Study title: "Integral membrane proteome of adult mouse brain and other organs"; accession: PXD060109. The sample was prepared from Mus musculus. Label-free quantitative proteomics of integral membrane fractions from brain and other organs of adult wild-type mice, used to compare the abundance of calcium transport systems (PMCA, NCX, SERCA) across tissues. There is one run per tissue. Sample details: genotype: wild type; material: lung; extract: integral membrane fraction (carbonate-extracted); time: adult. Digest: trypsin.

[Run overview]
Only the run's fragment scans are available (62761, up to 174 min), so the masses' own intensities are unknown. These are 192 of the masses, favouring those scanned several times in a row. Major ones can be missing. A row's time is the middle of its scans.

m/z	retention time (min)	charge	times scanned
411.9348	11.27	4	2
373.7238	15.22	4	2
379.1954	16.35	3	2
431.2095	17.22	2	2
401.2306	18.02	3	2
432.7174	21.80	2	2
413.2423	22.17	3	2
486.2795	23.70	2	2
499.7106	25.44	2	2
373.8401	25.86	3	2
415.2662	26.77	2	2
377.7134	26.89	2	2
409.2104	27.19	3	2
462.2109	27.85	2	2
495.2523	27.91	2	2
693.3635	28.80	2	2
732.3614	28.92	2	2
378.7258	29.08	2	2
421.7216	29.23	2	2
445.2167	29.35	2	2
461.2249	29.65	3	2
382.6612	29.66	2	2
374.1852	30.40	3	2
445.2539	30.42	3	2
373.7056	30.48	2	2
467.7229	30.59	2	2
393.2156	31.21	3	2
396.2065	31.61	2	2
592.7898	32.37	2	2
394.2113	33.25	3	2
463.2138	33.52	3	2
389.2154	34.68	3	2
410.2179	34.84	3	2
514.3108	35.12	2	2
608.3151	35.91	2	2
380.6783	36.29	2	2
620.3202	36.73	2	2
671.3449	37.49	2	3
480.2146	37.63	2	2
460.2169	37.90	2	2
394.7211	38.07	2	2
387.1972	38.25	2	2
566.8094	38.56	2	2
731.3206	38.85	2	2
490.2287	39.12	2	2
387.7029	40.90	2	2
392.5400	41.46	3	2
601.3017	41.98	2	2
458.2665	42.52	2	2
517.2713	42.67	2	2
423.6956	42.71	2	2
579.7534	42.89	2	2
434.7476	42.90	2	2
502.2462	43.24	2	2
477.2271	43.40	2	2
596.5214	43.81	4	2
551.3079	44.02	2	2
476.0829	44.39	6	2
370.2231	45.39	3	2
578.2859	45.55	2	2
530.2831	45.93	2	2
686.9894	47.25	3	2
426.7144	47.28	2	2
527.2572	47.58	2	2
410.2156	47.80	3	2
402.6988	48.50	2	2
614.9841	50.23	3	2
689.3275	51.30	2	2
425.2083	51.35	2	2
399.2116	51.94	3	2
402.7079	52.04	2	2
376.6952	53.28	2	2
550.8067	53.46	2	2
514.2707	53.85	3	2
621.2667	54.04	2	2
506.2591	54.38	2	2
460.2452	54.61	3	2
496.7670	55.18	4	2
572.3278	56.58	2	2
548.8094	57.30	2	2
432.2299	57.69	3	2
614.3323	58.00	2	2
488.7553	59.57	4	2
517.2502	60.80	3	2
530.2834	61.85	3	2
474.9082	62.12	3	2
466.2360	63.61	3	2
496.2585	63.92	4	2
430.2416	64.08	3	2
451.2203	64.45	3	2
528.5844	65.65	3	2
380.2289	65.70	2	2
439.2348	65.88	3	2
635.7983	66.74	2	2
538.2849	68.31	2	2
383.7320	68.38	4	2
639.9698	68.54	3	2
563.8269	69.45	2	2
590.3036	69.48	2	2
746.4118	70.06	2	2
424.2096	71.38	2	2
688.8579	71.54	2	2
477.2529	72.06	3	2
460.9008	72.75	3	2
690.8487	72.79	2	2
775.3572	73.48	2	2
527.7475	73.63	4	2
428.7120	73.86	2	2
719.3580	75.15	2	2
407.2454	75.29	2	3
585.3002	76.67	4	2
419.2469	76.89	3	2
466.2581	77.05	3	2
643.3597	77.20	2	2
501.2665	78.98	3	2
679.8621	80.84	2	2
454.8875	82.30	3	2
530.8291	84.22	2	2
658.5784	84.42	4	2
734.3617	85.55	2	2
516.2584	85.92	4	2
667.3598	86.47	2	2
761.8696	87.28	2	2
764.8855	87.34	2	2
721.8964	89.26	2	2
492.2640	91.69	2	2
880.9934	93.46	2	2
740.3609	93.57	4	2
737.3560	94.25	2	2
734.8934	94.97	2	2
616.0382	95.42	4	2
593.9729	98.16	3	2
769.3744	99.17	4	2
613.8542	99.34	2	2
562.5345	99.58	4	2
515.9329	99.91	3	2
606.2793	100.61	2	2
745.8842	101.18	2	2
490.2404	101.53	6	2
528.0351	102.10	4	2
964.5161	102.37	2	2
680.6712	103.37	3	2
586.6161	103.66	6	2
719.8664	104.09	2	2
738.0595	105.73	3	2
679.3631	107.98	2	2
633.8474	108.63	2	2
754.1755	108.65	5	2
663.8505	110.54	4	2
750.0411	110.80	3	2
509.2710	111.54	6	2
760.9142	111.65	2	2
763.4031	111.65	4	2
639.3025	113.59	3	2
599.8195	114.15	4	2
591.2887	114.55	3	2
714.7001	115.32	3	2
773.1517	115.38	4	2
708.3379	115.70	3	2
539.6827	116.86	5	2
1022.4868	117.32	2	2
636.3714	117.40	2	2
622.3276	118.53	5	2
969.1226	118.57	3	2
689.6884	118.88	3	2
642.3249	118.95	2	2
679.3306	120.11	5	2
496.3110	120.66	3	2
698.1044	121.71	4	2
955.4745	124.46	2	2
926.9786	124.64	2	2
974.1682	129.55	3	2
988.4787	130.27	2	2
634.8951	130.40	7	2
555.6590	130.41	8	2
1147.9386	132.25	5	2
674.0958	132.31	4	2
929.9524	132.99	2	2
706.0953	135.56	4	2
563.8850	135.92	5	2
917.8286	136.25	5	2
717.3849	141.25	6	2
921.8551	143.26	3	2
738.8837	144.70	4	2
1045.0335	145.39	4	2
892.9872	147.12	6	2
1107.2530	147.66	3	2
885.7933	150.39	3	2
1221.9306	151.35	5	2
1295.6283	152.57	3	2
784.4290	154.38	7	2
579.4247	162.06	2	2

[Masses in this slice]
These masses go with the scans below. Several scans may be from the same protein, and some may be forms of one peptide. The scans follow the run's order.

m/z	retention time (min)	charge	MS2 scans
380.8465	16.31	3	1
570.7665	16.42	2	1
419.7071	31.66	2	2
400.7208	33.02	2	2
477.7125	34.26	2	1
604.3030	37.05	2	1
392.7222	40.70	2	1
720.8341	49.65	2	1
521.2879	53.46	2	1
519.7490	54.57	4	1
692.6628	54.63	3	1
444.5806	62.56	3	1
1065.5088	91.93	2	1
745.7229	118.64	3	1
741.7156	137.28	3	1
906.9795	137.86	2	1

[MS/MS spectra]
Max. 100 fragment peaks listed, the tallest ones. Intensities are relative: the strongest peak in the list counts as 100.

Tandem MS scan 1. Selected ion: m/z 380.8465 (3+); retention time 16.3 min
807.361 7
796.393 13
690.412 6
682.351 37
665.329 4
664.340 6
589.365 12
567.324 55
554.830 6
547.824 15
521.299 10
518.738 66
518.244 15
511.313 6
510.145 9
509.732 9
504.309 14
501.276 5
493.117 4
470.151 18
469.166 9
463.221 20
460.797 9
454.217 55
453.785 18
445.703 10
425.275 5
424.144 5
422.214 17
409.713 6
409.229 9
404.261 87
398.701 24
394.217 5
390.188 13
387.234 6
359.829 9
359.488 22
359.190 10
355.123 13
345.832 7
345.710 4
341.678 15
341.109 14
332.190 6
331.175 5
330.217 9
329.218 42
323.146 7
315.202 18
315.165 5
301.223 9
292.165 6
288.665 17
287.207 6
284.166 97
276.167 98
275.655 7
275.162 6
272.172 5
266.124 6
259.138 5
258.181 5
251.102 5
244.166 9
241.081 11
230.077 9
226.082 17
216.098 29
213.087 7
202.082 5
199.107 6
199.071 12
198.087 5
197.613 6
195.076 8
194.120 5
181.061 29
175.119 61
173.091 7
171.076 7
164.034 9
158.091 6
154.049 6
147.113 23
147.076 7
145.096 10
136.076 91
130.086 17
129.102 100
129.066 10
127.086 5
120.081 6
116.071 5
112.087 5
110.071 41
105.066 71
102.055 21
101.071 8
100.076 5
Assignments:
mz,ion
175.119,y_1 +R
276.167,y_2 +T
404.261,y_3 +K
567.324,y_4 +Y
284.166,y_4++
682.351,y_5 +D
341.678,y_5++
796.393,y_6 +N
398.701,y_6++
463.221,y_7++ +E
216.098,b_2 +SQ
158.091,y_1-NH3
259.138,y_2-NH3
387.234,y_3-NH3
194.120,y_3-NH3++
275.162,y_4-H2O++
275.655,y_4-NH3++
664.340,y_5-H2O
665.329,y_5-NH3
390.188,y_6-NH3++
454.217,y_7-H2O++
518.244,y_8-H2O++
518.738,y_8-NH3++
198.087,b_2-H2O
199.071,b_2-NH3
202.082,internal-ND-CO
230.077,internal-ND
292.165,internal-YK
101.071,imm. Q
102.055,imm. E
112.087,imm. R-NH3
136.076,imm. Y
Candidate sequences:
- SQENDYKTR [very strong]
Protein: Laminin subunit gamma-2 (Lamc2, Q61092)

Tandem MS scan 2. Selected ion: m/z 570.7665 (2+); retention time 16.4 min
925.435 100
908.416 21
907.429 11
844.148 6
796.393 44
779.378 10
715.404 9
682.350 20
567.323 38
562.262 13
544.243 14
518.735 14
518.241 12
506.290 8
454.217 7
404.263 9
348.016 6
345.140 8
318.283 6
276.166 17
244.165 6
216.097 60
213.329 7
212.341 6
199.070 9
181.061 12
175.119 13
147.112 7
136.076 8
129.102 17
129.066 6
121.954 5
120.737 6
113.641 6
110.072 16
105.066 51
The same neutral mass as scan 1, in a different charge state and at about the same time. Recurring here: that scan's b_2, y_1, y_2, y_3, y_4, y_5 and y_6.
Assignments:
mz,ion
175.119,y_1 +R
276.166,y_2 +T
404.263,y_3 +K
567.323,y_4 +Y
682.350,y_5 +D
796.393,y_6 +N
925.435,y_7 +E
216.097,b_2 +SQ
345.140,b_3 +E
907.429,y_7-H2O
908.416,y_7-NH3
454.217,y_7-H2O++
518.241,y_8-H2O++
518.735,y_8-NH3++
199.070,b_2-NH3
136.076,imm. Y
Candidate sequences:
- SQENDYKTR [very strong]
Protein: Laminin subunit gamma-2 (Lamc2, Q61092)

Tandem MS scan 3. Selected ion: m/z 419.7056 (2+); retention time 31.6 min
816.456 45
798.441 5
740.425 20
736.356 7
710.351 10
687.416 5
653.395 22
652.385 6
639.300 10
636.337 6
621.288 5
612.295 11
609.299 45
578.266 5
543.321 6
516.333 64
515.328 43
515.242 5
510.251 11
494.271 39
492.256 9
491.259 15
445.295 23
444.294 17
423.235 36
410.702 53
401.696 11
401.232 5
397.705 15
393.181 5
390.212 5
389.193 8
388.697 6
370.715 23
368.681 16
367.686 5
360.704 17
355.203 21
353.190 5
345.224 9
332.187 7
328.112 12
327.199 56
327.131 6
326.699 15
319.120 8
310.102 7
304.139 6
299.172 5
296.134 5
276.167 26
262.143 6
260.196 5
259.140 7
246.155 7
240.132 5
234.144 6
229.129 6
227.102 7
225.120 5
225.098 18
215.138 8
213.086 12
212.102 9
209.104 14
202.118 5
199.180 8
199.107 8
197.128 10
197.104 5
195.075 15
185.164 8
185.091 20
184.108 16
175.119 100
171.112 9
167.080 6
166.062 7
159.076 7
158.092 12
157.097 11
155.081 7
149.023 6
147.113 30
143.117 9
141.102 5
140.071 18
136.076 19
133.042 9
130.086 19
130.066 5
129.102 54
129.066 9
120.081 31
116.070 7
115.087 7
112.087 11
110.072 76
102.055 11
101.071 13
Assignments:
mz,ion
175.119,y_1 +R
276.167,y_2 +T
423.235,y_3 +F
494.271,y_4 +A
609.299,y_5 +D
710.351,y_6 +T
158.092,y_1-NH3
259.140,y_2-NH3
212.102,b_2-H2O
213.086,b_2-NH3
327.131,b_3-H2O
328.112,b_3-NH3
101.071,a_1
202.118,a_2
410.702,parent-H2O++
112.087,imm. R-NH3
120.081,imm. F
Candidate sequences:
- QTDAFTR [very strong]
Protein: Laminin subunit gamma-2 (Lamc2, Q61092)

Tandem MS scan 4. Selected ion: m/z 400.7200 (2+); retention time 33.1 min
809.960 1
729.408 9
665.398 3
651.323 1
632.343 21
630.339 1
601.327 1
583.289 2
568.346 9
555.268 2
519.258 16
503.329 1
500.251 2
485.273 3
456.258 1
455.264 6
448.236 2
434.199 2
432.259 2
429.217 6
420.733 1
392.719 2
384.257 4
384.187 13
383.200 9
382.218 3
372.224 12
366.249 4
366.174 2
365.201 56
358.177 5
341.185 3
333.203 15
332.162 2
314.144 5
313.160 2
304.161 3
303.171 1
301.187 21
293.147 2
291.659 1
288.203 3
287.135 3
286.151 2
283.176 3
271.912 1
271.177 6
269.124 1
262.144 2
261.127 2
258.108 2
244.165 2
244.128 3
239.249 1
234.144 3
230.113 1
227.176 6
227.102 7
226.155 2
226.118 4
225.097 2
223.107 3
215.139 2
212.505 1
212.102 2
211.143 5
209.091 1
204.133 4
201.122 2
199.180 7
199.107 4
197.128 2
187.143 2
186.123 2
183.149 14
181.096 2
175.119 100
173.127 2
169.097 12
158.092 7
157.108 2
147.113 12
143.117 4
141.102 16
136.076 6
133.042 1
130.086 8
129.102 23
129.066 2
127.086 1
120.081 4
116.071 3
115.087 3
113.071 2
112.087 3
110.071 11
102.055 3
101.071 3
Assignments:
mz,ion
147.113,y_1 +K
204.133,y_2 +G
301.187,y_3 +P
372.224,y_4 +A
519.258,y_5 +M(+15.99)
632.343,y_6 +L
365.201,y_7++ +P
169.097,b_2 +AP
429.217,b_4 +LM(+15.99)
500.251,b_5 +A
129.102,y_1-H2O
130.086,y_1-NH3
186.123,y_2-H2O
283.176,y_3-H2O
455.264,y_5-CH4SO
568.346,y_6-CH4SO
665.398,y_7-CH4SO
333.203,y_7-CH4SO++
141.102,a_2
226.118,internal-APG
332.162,internal-LM(+15.99)A
358.177,internal-PLM(+15.99)
583.289,internal-PLM(+15.99)APG
Candidate sequences:
- APLM(+15.99)APGK [very strong]
Protein: Laminin subunit gamma-2 (Lamc2, Q61092)

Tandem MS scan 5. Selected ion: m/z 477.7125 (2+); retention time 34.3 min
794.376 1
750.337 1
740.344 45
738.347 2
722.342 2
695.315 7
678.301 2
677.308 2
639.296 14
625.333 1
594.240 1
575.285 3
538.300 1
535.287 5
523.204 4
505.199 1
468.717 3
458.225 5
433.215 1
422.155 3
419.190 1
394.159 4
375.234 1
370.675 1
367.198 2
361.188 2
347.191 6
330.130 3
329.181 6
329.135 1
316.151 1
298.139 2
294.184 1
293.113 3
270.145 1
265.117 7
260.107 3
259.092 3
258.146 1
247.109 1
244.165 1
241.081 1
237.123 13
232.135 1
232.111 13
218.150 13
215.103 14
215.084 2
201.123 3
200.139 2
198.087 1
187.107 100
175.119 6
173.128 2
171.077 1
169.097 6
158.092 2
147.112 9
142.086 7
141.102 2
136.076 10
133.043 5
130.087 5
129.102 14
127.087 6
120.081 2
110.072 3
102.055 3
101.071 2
Assignments:
mz,ion
147.112,y_1 +K
367.198,y_3 +GY
535.287,y_5 +PA
695.315,y_6 +C(+57.02)
794.376,y_7 +V
260.107,b_2 +C(+57.02)V
129.102,y_1-H2O
130.087,y_1-NH3
678.301,y_6-NH3
133.043,a_1
232.111,a_2
136.076,imm. Y
Candidate sequences:
- C(+57.02)VC(+57.02)PAGYK [very strong]
Protein: Laminin subunit gamma-2 (Lamc2, Q61092)
Probably mixed in: DVTYEEAK (2+, m/z 477.72): b_2 215.103, y_2 218.150, b_3 316.151, y_3 347.191, y_5 639.296, y_6 740.344

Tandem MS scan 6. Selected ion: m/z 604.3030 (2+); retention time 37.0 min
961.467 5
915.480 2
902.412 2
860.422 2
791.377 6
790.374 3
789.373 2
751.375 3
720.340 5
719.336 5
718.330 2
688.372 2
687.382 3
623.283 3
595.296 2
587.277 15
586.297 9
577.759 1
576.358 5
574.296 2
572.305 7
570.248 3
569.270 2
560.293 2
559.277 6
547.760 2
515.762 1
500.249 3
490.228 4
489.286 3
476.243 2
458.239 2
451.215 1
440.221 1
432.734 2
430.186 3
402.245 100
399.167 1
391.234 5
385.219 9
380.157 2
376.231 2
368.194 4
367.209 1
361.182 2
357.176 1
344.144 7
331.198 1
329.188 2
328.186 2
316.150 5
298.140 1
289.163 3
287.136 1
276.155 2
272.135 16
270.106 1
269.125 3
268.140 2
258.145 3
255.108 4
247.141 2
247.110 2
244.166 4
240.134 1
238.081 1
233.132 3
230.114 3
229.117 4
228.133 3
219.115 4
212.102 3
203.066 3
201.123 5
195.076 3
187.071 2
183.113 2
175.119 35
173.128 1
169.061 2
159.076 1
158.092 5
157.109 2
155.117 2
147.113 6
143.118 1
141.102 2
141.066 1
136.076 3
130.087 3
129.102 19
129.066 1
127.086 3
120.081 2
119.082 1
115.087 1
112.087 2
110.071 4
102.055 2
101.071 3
Assignments:
mz,ion
175.119,y_1 +R
476.243,y_4 +TAE
623.283,y_5 +M(+15.99)
751.375,y_6 +K
432.734,y_7++ +L
547.760,y_9++ +DD
229.117,b_2 +LD
344.144,b_3 +D
157.109,y_1-H2O
158.092,y_1-NH3
287.136,y_2-NH3
458.239,y_4-H2O
687.382,y_6-CH4SO
961.467,y_8-H2O
515.762,y_9-CH4SO++
201.123,a_2
316.150,a_3
572.305,parent-CH4SO++
595.296,parent-H2O++
102.055,imm. E
112.087,imm. R-NH3
Candidate sequences:
- LDDLKM(+15.99)TAER [very strong]
Protein: Laminin subunit gamma-2 (Lamc2, Q61092)
Probably mixed in: EGTQADIEADR (2+, m/z 602.78): b_2 187.071, y_3 361.182, y_4 490.228, y_6 718.330, y_7 789.373

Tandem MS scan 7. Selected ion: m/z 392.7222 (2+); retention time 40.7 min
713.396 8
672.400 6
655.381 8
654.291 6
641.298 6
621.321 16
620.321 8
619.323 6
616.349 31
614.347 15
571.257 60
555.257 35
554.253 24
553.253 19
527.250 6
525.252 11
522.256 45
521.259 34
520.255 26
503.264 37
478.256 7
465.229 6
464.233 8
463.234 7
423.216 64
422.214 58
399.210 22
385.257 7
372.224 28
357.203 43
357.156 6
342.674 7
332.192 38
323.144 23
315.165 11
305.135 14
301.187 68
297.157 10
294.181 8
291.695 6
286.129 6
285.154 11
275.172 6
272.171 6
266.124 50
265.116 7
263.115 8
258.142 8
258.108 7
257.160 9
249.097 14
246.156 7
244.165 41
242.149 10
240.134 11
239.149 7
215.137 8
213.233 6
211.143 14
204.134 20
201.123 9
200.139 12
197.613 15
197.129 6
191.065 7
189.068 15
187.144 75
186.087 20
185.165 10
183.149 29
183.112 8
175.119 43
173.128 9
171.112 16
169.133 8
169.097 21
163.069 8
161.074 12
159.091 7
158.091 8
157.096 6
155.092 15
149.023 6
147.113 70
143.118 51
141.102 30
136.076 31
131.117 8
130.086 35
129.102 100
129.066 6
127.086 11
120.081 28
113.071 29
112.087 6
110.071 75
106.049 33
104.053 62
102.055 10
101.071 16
Relative to scan 4, the neutral mass is about 16.00 Da lighter. Recurring here: scan 4's b_2, y_1, y_2, y_3 and y_4. Shifted by that mass, divided by the ion's charge: scan 4's y_5 to 503.264, y_6 to 616.349, y_7++ to 357.203.
Assignments:
mz,ion
147.113,y_1 +K
204.134,y_2 +G
301.187,y_3 +P
372.224,y_4 +A
503.264,y_5 +M
616.349,y_6 +L
713.396,y_7 +P
357.203,y_7++
169.097,b_2 +AP
129.102,y_1-H2O
130.086,y_1-NH3
620.321,b_7-H2O
141.102,a_2
357.156,internal-MAPG
104.053,imm. M
Candidate sequences:
- APLMAPGK [very strong]
Protein: Laminin subunit gamma-2 (Lamc2, Q61092)

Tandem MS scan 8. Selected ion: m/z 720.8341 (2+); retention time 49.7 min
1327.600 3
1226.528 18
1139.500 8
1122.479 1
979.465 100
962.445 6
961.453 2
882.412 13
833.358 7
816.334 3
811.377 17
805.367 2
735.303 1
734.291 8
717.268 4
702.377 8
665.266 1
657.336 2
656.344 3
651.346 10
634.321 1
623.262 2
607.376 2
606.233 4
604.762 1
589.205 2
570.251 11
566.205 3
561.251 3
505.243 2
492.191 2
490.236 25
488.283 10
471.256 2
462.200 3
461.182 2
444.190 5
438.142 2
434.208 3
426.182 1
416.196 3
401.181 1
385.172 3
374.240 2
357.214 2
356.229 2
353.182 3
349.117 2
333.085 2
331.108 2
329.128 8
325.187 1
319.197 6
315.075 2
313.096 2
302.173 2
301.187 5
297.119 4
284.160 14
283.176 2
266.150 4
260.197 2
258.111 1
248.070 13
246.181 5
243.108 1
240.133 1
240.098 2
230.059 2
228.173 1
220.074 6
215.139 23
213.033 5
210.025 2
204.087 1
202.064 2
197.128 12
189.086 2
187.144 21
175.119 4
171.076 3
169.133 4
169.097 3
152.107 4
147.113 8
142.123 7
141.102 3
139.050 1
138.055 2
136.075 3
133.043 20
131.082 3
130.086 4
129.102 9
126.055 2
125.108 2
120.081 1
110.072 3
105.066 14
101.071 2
Assignments:
mz,ion
147.113,y_1 +K
246.181,y_2 +V
374.240,y_3 +Q
488.283,y_4 +N
651.346,y_5 +Y
811.377,y_6 +C(+57.02)
882.412,y_7 +A
979.465,y_8 +P
490.236,y_8++
1139.500,y_9 +C(+57.02)
570.251,y_9++
1226.528,y_10 +S
215.139,b_2 +LT
302.173,b_3 +S
462.200,b_4 +C(+57.02)
129.102,y_1-H2O
130.086,y_1-NH3
228.173,y_2-H2O
356.229,y_3-H2O
357.214,y_3-NH3
471.256,y_4-NH3
634.321,y_5-NH3
962.445,y_8-NH3
1122.479,y_9-NH3
604.762,y_10-H2O++
197.128,b_2-H2O
284.160,b_3-H2O
444.190,b_4-H2O
187.144,a_2
434.208,a_4
141.102,internal-PA-CO
169.097,internal-PA
171.076,internal-TS-H2O
189.086,internal-TS
220.074,internal-SC(+57.02)-CO
230.059,internal-SC(+57.02)-H2O
243.108,internal-NQ
248.070,internal-SC(+57.02)
329.128,internal-C(+57.02)PA
331.108,internal-TSC(+57.02)-H2O
349.117,internal-TSC(+57.02)
438.142,internal-C(+57.02)YN
492.191,internal-PAC(+57.02)Y
505.243,internal-YNQV
566.205,internal-C(+57.02)YNQ
606.233,internal-PAC(+57.02)YN
734.291,internal-PAC(+57.02)YNQ
101.071,imm. Q
133.043,imm. C(cam)
136.075,imm. Y
Candidate sequences:
- LTSC(+57.02)PAC(+57.02)YNQVK [very strong]
Protein: Laminin subunit gamma-2 (Lamc2, Q61092)

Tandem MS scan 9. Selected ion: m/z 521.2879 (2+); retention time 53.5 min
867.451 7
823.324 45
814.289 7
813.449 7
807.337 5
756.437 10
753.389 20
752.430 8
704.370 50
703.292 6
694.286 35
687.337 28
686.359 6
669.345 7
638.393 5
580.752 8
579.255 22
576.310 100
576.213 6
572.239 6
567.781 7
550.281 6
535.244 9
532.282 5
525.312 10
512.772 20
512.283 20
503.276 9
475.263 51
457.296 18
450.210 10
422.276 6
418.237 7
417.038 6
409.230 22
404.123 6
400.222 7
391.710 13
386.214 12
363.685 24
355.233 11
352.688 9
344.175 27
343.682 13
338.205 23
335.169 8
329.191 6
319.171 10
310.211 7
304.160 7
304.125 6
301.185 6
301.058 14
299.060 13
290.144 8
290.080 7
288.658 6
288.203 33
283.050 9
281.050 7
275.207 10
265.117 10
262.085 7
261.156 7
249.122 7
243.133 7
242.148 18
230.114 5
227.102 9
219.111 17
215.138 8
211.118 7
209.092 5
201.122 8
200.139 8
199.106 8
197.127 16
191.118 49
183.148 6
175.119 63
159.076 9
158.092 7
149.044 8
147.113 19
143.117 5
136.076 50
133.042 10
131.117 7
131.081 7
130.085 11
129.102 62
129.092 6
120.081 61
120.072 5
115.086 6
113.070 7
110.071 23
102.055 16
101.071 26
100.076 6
Assignments:
mz,ion
175.119,y_1 +R
290.144,y_2 +D
418.237,y_3 +K
475.263,y_4 +G
576.310,y_5 +T
288.658,y_5++
704.370,y_6 +Q
352.688,y_6++
409.230,y_7++ +L
338.205,b_3 +(-17.03)-QLL
752.430,b_7
867.451,b_8 +D
158.092,y_1-NH3
686.359,y_6-H2O
687.337,y_6-NH3
343.682,y_6-H2O++
344.175,y_6-NH3++
400.222,y_7-H2O++
550.281,b_5-NH3
197.127,a_2
310.211,a_3
512.283,parent-H2O++
512.772,parent-NH3++
355.233,internal-LLQ
101.071,imm. Q
Candidate sequences:
- (-17.03)-QLLQTGKDR [very strong]
Protein: Laminin subunit gamma-2 (Lamc2, Q61092)
Probably mixed in: AFEDEMSGR (2+, m/z 521.22): b_2 219.111, y_3 319.171, y_4 450.210, y_5 579.255, y_6 694.286, y_7 823.324

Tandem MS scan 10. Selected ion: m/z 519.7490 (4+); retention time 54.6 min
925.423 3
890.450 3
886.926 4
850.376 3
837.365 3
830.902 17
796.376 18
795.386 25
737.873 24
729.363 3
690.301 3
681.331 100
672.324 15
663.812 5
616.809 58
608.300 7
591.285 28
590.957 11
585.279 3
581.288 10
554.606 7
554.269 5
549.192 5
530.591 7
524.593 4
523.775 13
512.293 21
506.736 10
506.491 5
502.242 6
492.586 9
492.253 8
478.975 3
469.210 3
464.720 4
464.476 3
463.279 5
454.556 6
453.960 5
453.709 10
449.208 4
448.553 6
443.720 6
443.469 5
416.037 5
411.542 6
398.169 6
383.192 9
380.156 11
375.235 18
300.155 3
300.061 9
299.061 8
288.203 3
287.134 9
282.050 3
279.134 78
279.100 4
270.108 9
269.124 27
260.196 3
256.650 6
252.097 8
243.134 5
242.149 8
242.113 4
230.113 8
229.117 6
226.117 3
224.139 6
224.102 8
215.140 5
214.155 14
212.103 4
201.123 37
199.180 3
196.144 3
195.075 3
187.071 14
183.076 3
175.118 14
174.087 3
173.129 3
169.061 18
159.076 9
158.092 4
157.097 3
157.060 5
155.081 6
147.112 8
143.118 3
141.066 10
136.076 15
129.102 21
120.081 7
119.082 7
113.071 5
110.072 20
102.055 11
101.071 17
Assignments:
mz,ion
175.118,y_1 +R
288.203,y_2 +L
375.235,y_3 +S
512.293,y_4 +H
256.650,y_4++
890.450,y_7 +SYQ
523.775,y_8++ +R
581.288,y_9++ +D
616.809,y_10++ +A
411.542,y_10+++
681.331,y_11++ +E
454.556,y_11+++
737.873,y_12++ +I
492.253,y_12+++
795.386,y_13++ +D
530.591,y_13+++
830.902,y_14++ +A
554.269,y_14+++
187.071,b_2 +EG
158.092,y_1-NH3
608.300,y_10-NH3++
672.324,y_11-H2O++
729.363,y_12-NH3++
169.061,b_2-H2O
270.108,b_3-H2O
398.169,b_4-H2O
102.055,a_1
159.076,a_2
173.129,internal-SL-CO
201.123,internal-SL
212.103,internal-TQ-H2O
215.140,internal-IE-CO
229.117,internal-DI
230.113,internal-TQ
243.134,internal-IE
269.124,internal-GTQ-H2O
287.134,internal-GTQ
300.155,internal-ADI
101.071,imm. Q
110.072,imm. H
136.076,imm. Y
492.586,y_12+++ isotope
554.606,y_14+++ isotope
Candidate sequences:
- EGTQADIEADRSYQHSLR [very strong]
Protein: Laminin subunit gamma-2 (Lamc2, Q61092)

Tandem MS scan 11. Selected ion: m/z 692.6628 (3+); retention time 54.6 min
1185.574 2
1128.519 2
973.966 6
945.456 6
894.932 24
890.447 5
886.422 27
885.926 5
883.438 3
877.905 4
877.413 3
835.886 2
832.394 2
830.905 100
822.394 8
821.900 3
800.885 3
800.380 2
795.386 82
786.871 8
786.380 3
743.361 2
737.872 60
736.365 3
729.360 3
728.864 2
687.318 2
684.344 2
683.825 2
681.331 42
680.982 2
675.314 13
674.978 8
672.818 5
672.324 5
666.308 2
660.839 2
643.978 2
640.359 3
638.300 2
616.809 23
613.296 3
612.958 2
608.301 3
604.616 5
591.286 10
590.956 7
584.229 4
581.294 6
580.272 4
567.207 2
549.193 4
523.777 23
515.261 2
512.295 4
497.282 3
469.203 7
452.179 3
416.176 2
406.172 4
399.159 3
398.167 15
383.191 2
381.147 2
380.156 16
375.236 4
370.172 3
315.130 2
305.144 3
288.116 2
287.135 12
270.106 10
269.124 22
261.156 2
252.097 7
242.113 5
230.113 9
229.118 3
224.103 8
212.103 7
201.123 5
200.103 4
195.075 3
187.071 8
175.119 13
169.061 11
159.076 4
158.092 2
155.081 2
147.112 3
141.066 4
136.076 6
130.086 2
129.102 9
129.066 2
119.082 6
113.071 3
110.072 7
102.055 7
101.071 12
The same neutral mass as scan 10, at another charge and at about the same time. The peaks in common include scan 10's y_7, y_8++, y_9++, y_10++, y_11++, y_12++, y_13++ and y_14++.
Assignments:
mz,ion
175.119,y_1 +R
375.236,y_3 +SL
512.295,y_4 +H
890.447,y_7 +SYQ
523.777,y_8++ +R
581.294,y_9++ +D
616.809,y_10++ +A
681.331,y_11++ +E
737.872,y_12++ +I
795.386,y_13++ +D
830.905,y_14++ +A
894.932,y_15++ +Q
945.456,y_16++ +T
973.966,y_17++ +G
187.071,b_2 +EG
288.116,b_3 +T
416.176,b_4 +Q
158.092,y_1-NH3
515.261,y_8-NH3++
608.301,y_10-NH3++
672.324,y_11-H2O++
672.818,y_11-NH3++
728.864,y_12-H2O++
729.360,y_12-NH3++
786.871,y_13-NH3++
821.900,y_14-H2O++
822.394,y_14-NH3++
885.926,y_15-H2O++
886.422,y_15-NH3++
169.061,b_2-H2O
270.106,b_3-H2O
398.167,b_4-H2O
469.203,b_5-H2O
584.229,b_6-H2O
102.055,a_1
159.076,a_2
200.103,internal-QA
201.123,internal-SL
212.103,internal-TQ-H2O
229.118,internal-DI
230.113,internal-TQ
269.124,internal-GTQ-H2O
287.135,internal-GTQ
315.130,internal-QAD
101.071,imm. Q
110.072,imm. H
136.076,imm. Y
Candidate sequences:
- EGTQADIEADRSYQHSLR [very strong]
Protein: Laminin subunit gamma-2 (Lamc2, Q61092)

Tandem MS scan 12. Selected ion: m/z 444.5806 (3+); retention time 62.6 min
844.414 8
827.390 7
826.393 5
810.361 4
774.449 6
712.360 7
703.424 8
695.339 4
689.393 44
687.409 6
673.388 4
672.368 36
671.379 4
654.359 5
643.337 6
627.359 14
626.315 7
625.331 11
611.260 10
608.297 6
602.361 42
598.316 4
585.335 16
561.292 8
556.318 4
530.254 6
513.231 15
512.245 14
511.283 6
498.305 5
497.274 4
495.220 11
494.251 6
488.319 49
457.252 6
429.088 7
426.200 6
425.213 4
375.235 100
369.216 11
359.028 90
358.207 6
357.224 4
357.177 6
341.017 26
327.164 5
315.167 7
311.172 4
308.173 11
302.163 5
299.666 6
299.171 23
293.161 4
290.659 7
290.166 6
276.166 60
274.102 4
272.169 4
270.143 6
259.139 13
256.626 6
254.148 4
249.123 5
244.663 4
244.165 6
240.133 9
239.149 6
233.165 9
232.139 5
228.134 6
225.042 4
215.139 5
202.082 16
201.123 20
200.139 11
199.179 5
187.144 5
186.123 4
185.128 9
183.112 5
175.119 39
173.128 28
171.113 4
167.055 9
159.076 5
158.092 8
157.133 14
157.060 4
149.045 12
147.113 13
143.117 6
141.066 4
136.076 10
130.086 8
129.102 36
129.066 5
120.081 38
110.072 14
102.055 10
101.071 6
Assignments:
mz,ion
175.119,y_1 +R
276.166,y_2 +T
375.235,y_3 +V
488.319,y_4 +L
244.663,y_4++
602.361,y_5 +N
689.393,y_6 +S
530.254,b_5
643.337,b_6 +L
844.414,b_8 +SN
158.092,y_1-NH3
259.139,y_2-NH3
357.224,y_3-H2O
358.207,y_3-NH3
585.335,y_5-NH3
671.379,y_6-H2O
672.368,y_6-NH3
239.149,b_2-H2O
240.133,b_2-NH3
120.081,b_2-H2O++
311.172,b_3-NH3
425.213,b_4-H2O
426.200,b_4-NH3
512.245,b_5-H2O
513.231,b_5-NH3
256.626,b_5-H2O++
625.331,b_6-H2O
626.315,b_6-NH3
712.360,b_7-H2O
357.177,b_7-NH3++
827.390,b_8-NH3
101.071,a_1
173.128,internal-SL-CO
183.112,internal-SL-H2O
200.139,internal-KA
201.123,internal-SL
202.082,internal-SN
228.134,internal-NL
274.102,internal-ADS
315.167,internal-KAD
Candidate sequences:
- QKADSLSNLVTR [very strong]
Protein: Laminin subunit gamma-2 (Lamc2, Q61092)

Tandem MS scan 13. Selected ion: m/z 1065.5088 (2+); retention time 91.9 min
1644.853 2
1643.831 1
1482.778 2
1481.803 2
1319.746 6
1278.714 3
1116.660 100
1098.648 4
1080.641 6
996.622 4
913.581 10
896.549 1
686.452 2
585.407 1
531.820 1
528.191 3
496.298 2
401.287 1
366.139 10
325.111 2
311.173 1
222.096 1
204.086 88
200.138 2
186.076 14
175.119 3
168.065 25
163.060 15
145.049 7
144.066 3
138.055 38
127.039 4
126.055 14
Assignments:
mz,ion
175.119,y_1 +R
401.287,y_3 +LI
585.407,y_5 +AL
686.452,y_6 +T
311.173,b_3-H2O
200.138,a_2
138.055,oxonium HexNAc fragment
144.066,oxonium HexNAc fragment
168.065,oxonium HexNAc-2H2O
186.076,oxonium HexNAc-H2O
204.086,oxonium HexNAc
366.139,oxonium HexHexNAc
528.191,oxonium Hex2HexNAc
913.581,Y0
1116.660,Y1
1319.746,Y2
1481.803,Y3
1643.831,Y4
Candidate sequences:
- N(+1216.42)LTALLIR [strong]
Protein: Laminin subunit gamma-2 (Lamc2, Q61092)

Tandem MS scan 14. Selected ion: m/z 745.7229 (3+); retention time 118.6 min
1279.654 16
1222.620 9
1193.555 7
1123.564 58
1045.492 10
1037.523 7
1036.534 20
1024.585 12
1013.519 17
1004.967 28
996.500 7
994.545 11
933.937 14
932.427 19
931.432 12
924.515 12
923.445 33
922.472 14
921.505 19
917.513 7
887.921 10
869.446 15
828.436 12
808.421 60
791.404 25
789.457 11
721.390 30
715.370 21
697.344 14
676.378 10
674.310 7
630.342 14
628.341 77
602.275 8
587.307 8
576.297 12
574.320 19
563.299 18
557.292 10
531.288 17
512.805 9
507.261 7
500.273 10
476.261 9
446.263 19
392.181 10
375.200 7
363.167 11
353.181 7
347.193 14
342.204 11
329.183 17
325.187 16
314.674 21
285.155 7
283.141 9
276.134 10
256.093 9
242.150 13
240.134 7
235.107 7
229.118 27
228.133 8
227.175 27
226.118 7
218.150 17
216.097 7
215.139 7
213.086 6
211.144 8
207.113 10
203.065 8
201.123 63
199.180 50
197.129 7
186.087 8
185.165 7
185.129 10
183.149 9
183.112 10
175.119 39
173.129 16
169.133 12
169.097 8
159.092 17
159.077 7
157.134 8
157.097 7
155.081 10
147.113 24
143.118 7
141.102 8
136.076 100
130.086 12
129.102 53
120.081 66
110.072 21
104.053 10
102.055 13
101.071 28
Assignments:
mz,ion
147.113,y_1 +K
218.150,y_2 +A
347.193,y_3 +E
446.263,y_4 +V
574.320,y_5 +Q
721.390,y_6 +F
808.421,y_7 +S
921.505,y_8 +L
1036.534,y_9 +D
1123.564,y_10 +S
1222.620,y_11 +V
1279.654,y_12 +G
227.175,b_2 +LL
342.204,b_3 +D
500.273,b_5 +SA
587.307,b_6 +S
715.370,b_7 +Q
1013.519,b_10 +LQG
129.102,y_1-H2O
130.086,y_1-NH3
201.123,y_2-NH3
329.183,y_3-H2O
557.292,y_5-NH3
697.344,b_7-H2O
996.500,b_10-NH3
199.180,a_2
285.155,internal-QGV
363.167,internal-SFQ
375.200,internal-FQV
101.071,imm. Q
102.055,imm. E
120.081,imm. F
Candidate sequences:
- LLDSASQLQGVSDLSFQVEAK [very strong]
Protein: Laminin subunit gamma-2 (Lamc2, Q61092)

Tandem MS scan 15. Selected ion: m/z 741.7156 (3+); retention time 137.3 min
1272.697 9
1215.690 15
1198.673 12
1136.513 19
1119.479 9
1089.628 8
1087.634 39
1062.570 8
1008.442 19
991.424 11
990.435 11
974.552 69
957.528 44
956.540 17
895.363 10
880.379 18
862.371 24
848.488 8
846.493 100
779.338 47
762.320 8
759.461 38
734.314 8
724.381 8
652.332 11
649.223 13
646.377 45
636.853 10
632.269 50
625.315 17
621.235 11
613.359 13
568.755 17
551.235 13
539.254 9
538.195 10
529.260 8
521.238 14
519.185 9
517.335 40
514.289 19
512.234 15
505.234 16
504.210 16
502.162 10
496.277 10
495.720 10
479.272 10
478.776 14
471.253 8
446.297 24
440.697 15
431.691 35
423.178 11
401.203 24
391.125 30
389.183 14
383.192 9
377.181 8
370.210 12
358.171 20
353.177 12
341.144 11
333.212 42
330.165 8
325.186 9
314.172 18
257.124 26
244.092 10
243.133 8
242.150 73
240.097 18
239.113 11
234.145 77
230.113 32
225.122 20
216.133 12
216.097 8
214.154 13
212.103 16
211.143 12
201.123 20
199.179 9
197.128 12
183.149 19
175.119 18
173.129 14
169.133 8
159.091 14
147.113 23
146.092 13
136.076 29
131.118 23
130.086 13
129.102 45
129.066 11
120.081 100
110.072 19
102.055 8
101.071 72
Assignments:
mz,ion
147.113,y_1 +K
234.145,y_2 +S
333.212,y_3 +V
446.297,y_4 +L
517.335,y_5 +A
646.377,y_6 +E
759.461,y_7 +L
846.493,y_8 +S
974.552,y_9 +Q
1087.634,y_10 +L
1215.690,y_11 +Q
242.150,b_2 +IQ
389.183,b_3 +M(+15.99)
504.210,b_4 +D
632.269,b_5 +Q
779.338,b_6 +F
880.379,b_7 +T
1008.442,b_8 +Q
1136.513,b_9 +Q
129.102,y_1-H2O
130.086,y_1-NH3
216.133,y_2-H2O
956.540,y_9-H2O
957.528,y_9-NH3
478.776,y_9-H2O++
479.272,y_9-NH3++
1198.673,y_11-NH3
225.122,b_2-NH3
325.186,b_3-CH4SO
762.320,b_6-NH3
862.371,b_7-H2O
990.435,b_8-H2O
991.424,b_8-NH3
1119.479,b_9-NH3
214.154,a_2
173.129,internal-SL-CO
201.123,internal-SL
212.103,internal-TQ-H2O
216.097,internal-QS
230.113,internal-TQ
243.133,internal-LE
244.092,internal-DQ
257.124,internal-QQ
314.172,internal-LEA
330.165,internal-SLE
358.171,internal-TQQ
370.210,internal-QQL
377.181,internal-QFT
391.125,internal-QM(+15.99)D
401.203,internal-SLEA
471.253,internal-TQQL
519.185,internal-QM(+15.99)DQ
538.195,internal-M(+15.99)DQF
101.071,imm. Q
102.055,imm. E
120.081,imm. F
Candidate sequences:
- IQM(+15.99)DQFTQQLQSLEALVSK [very strong]
Protein: Laminin subunit gamma-2 (Lamc2, Q61092)

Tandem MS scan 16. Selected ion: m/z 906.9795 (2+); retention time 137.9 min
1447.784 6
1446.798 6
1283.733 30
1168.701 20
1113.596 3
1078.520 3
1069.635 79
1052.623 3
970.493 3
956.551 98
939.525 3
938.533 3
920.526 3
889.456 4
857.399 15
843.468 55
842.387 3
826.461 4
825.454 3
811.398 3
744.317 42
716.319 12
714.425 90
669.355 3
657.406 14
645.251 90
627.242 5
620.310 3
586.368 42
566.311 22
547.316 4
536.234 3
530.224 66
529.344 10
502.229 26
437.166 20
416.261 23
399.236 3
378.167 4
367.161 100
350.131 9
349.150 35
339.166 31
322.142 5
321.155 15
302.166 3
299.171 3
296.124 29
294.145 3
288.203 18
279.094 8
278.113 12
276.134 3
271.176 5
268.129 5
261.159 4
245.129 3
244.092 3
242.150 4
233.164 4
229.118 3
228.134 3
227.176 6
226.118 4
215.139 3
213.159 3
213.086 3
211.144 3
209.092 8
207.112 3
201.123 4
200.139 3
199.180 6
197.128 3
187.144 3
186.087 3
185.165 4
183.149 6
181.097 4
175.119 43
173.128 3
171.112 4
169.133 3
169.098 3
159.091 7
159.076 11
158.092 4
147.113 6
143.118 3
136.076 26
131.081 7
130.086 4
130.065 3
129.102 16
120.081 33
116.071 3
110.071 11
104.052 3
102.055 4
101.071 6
Assignments:
mz,ion
175.119,y_1 +R
288.203,y_2 +I
416.261,y_3 +Q
529.344,y_4 +L
586.368,y_5 +G
657.406,y_6 +A
714.425,y_7 +G
843.468,y_8 +E
956.551,y_9 +L
1069.635,y_10 +I
1168.701,y_11 +V
1283.733,y_12 +D
1446.798,y_13 +Y
209.092,b_2 +(-17.03)-QP
296.124,b_3 +S
367.161,b_4 +A
530.224,b_5 +Y
645.251,b_6 +D
744.317,b_7 +V
857.399,b_8 +I
970.493,b_9 +L
158.092,y_1-NH3
271.176,y_2-NH3
399.236,y_3-NH3
825.454,y_8-H2O
938.533,y_9-H2O
939.525,y_9-NH3
278.113,b_3-H2O
279.094,b_3-NH3
349.150,b_4-H2O
350.131,b_4-NH3
627.242,b_6-H2O
181.097,a_2
268.129,a_3
339.166,a_4
502.229,a_5
716.319,a_7
131.081,internal-SA-CO
143.118,internal-GL-CO
159.076,internal-SA
171.112,internal-GL
185.165,internal-VI-CO
186.087,internal-GAG
199.180,internal-IL-CO
213.159,internal-VI
227.176,internal-IL
242.150,internal-LQ
299.171,internal-GLQ
322.142,internal-SAY
378.167,internal-YDV
437.166,internal-SAYD
101.071,imm. Q
102.055,imm. E
136.076,imm. Y
Candidate sequences:
- (-17.03)-QPSAYDVILEGAGLQIR [very strong]
Protein: Laminin subunit gamma-2 (Lamc2, Q61092)

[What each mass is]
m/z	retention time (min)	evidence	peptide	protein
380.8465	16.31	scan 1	SQENDYKTR	Lamc2
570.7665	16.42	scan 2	SQENDYKTR	Lamc2
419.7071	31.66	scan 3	QTDAFTR	Lamc2
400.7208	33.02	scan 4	APLM(+15.99)APGK	Lamc2
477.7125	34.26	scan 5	C(+57.02)VC(+57.02)PAGYK	Lamc2
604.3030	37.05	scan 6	LDDLKM(+15.99)TAER	Lamc2
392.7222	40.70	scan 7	APLMAPGK	Lamc2
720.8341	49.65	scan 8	LTSC(+57.02)PAC(+57.02)YNQVK	Lamc2
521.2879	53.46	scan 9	(-17.03)-QLLQTGKDR	Lamc2
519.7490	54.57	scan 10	EGTQADIEADRSYQHSLR	Lamc2
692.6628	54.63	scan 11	EGTQADIEADRSYQHSLR	Lamc2
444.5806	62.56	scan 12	QKADSLSNLVTR	Lamc2
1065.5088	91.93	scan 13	N(+1216.42)LTALLIR	Lamc2
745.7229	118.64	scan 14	LLDSASQLQGVSDLSFQVEAK	Lamc2
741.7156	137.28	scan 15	IQM(+15.99)DQFTQQLQSLEALVSK	Lamc2
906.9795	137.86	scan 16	(-17.03)-QPSAYDVILEGAGLQIR	Lamc2

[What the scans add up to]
- Scans 1, 2, 3, 4, 5, 6, 7, 8, 9, 10, 11, 12, 13, 14, 15 and 16: 13 peptides of Laminin subunit gamma-2 (Lamc2, Q61092). These scans cover residues 281-305, 342-349, 382-389, 607-637, 688-706, 833-871, 875-893 and 907-915 of its 1191 residues.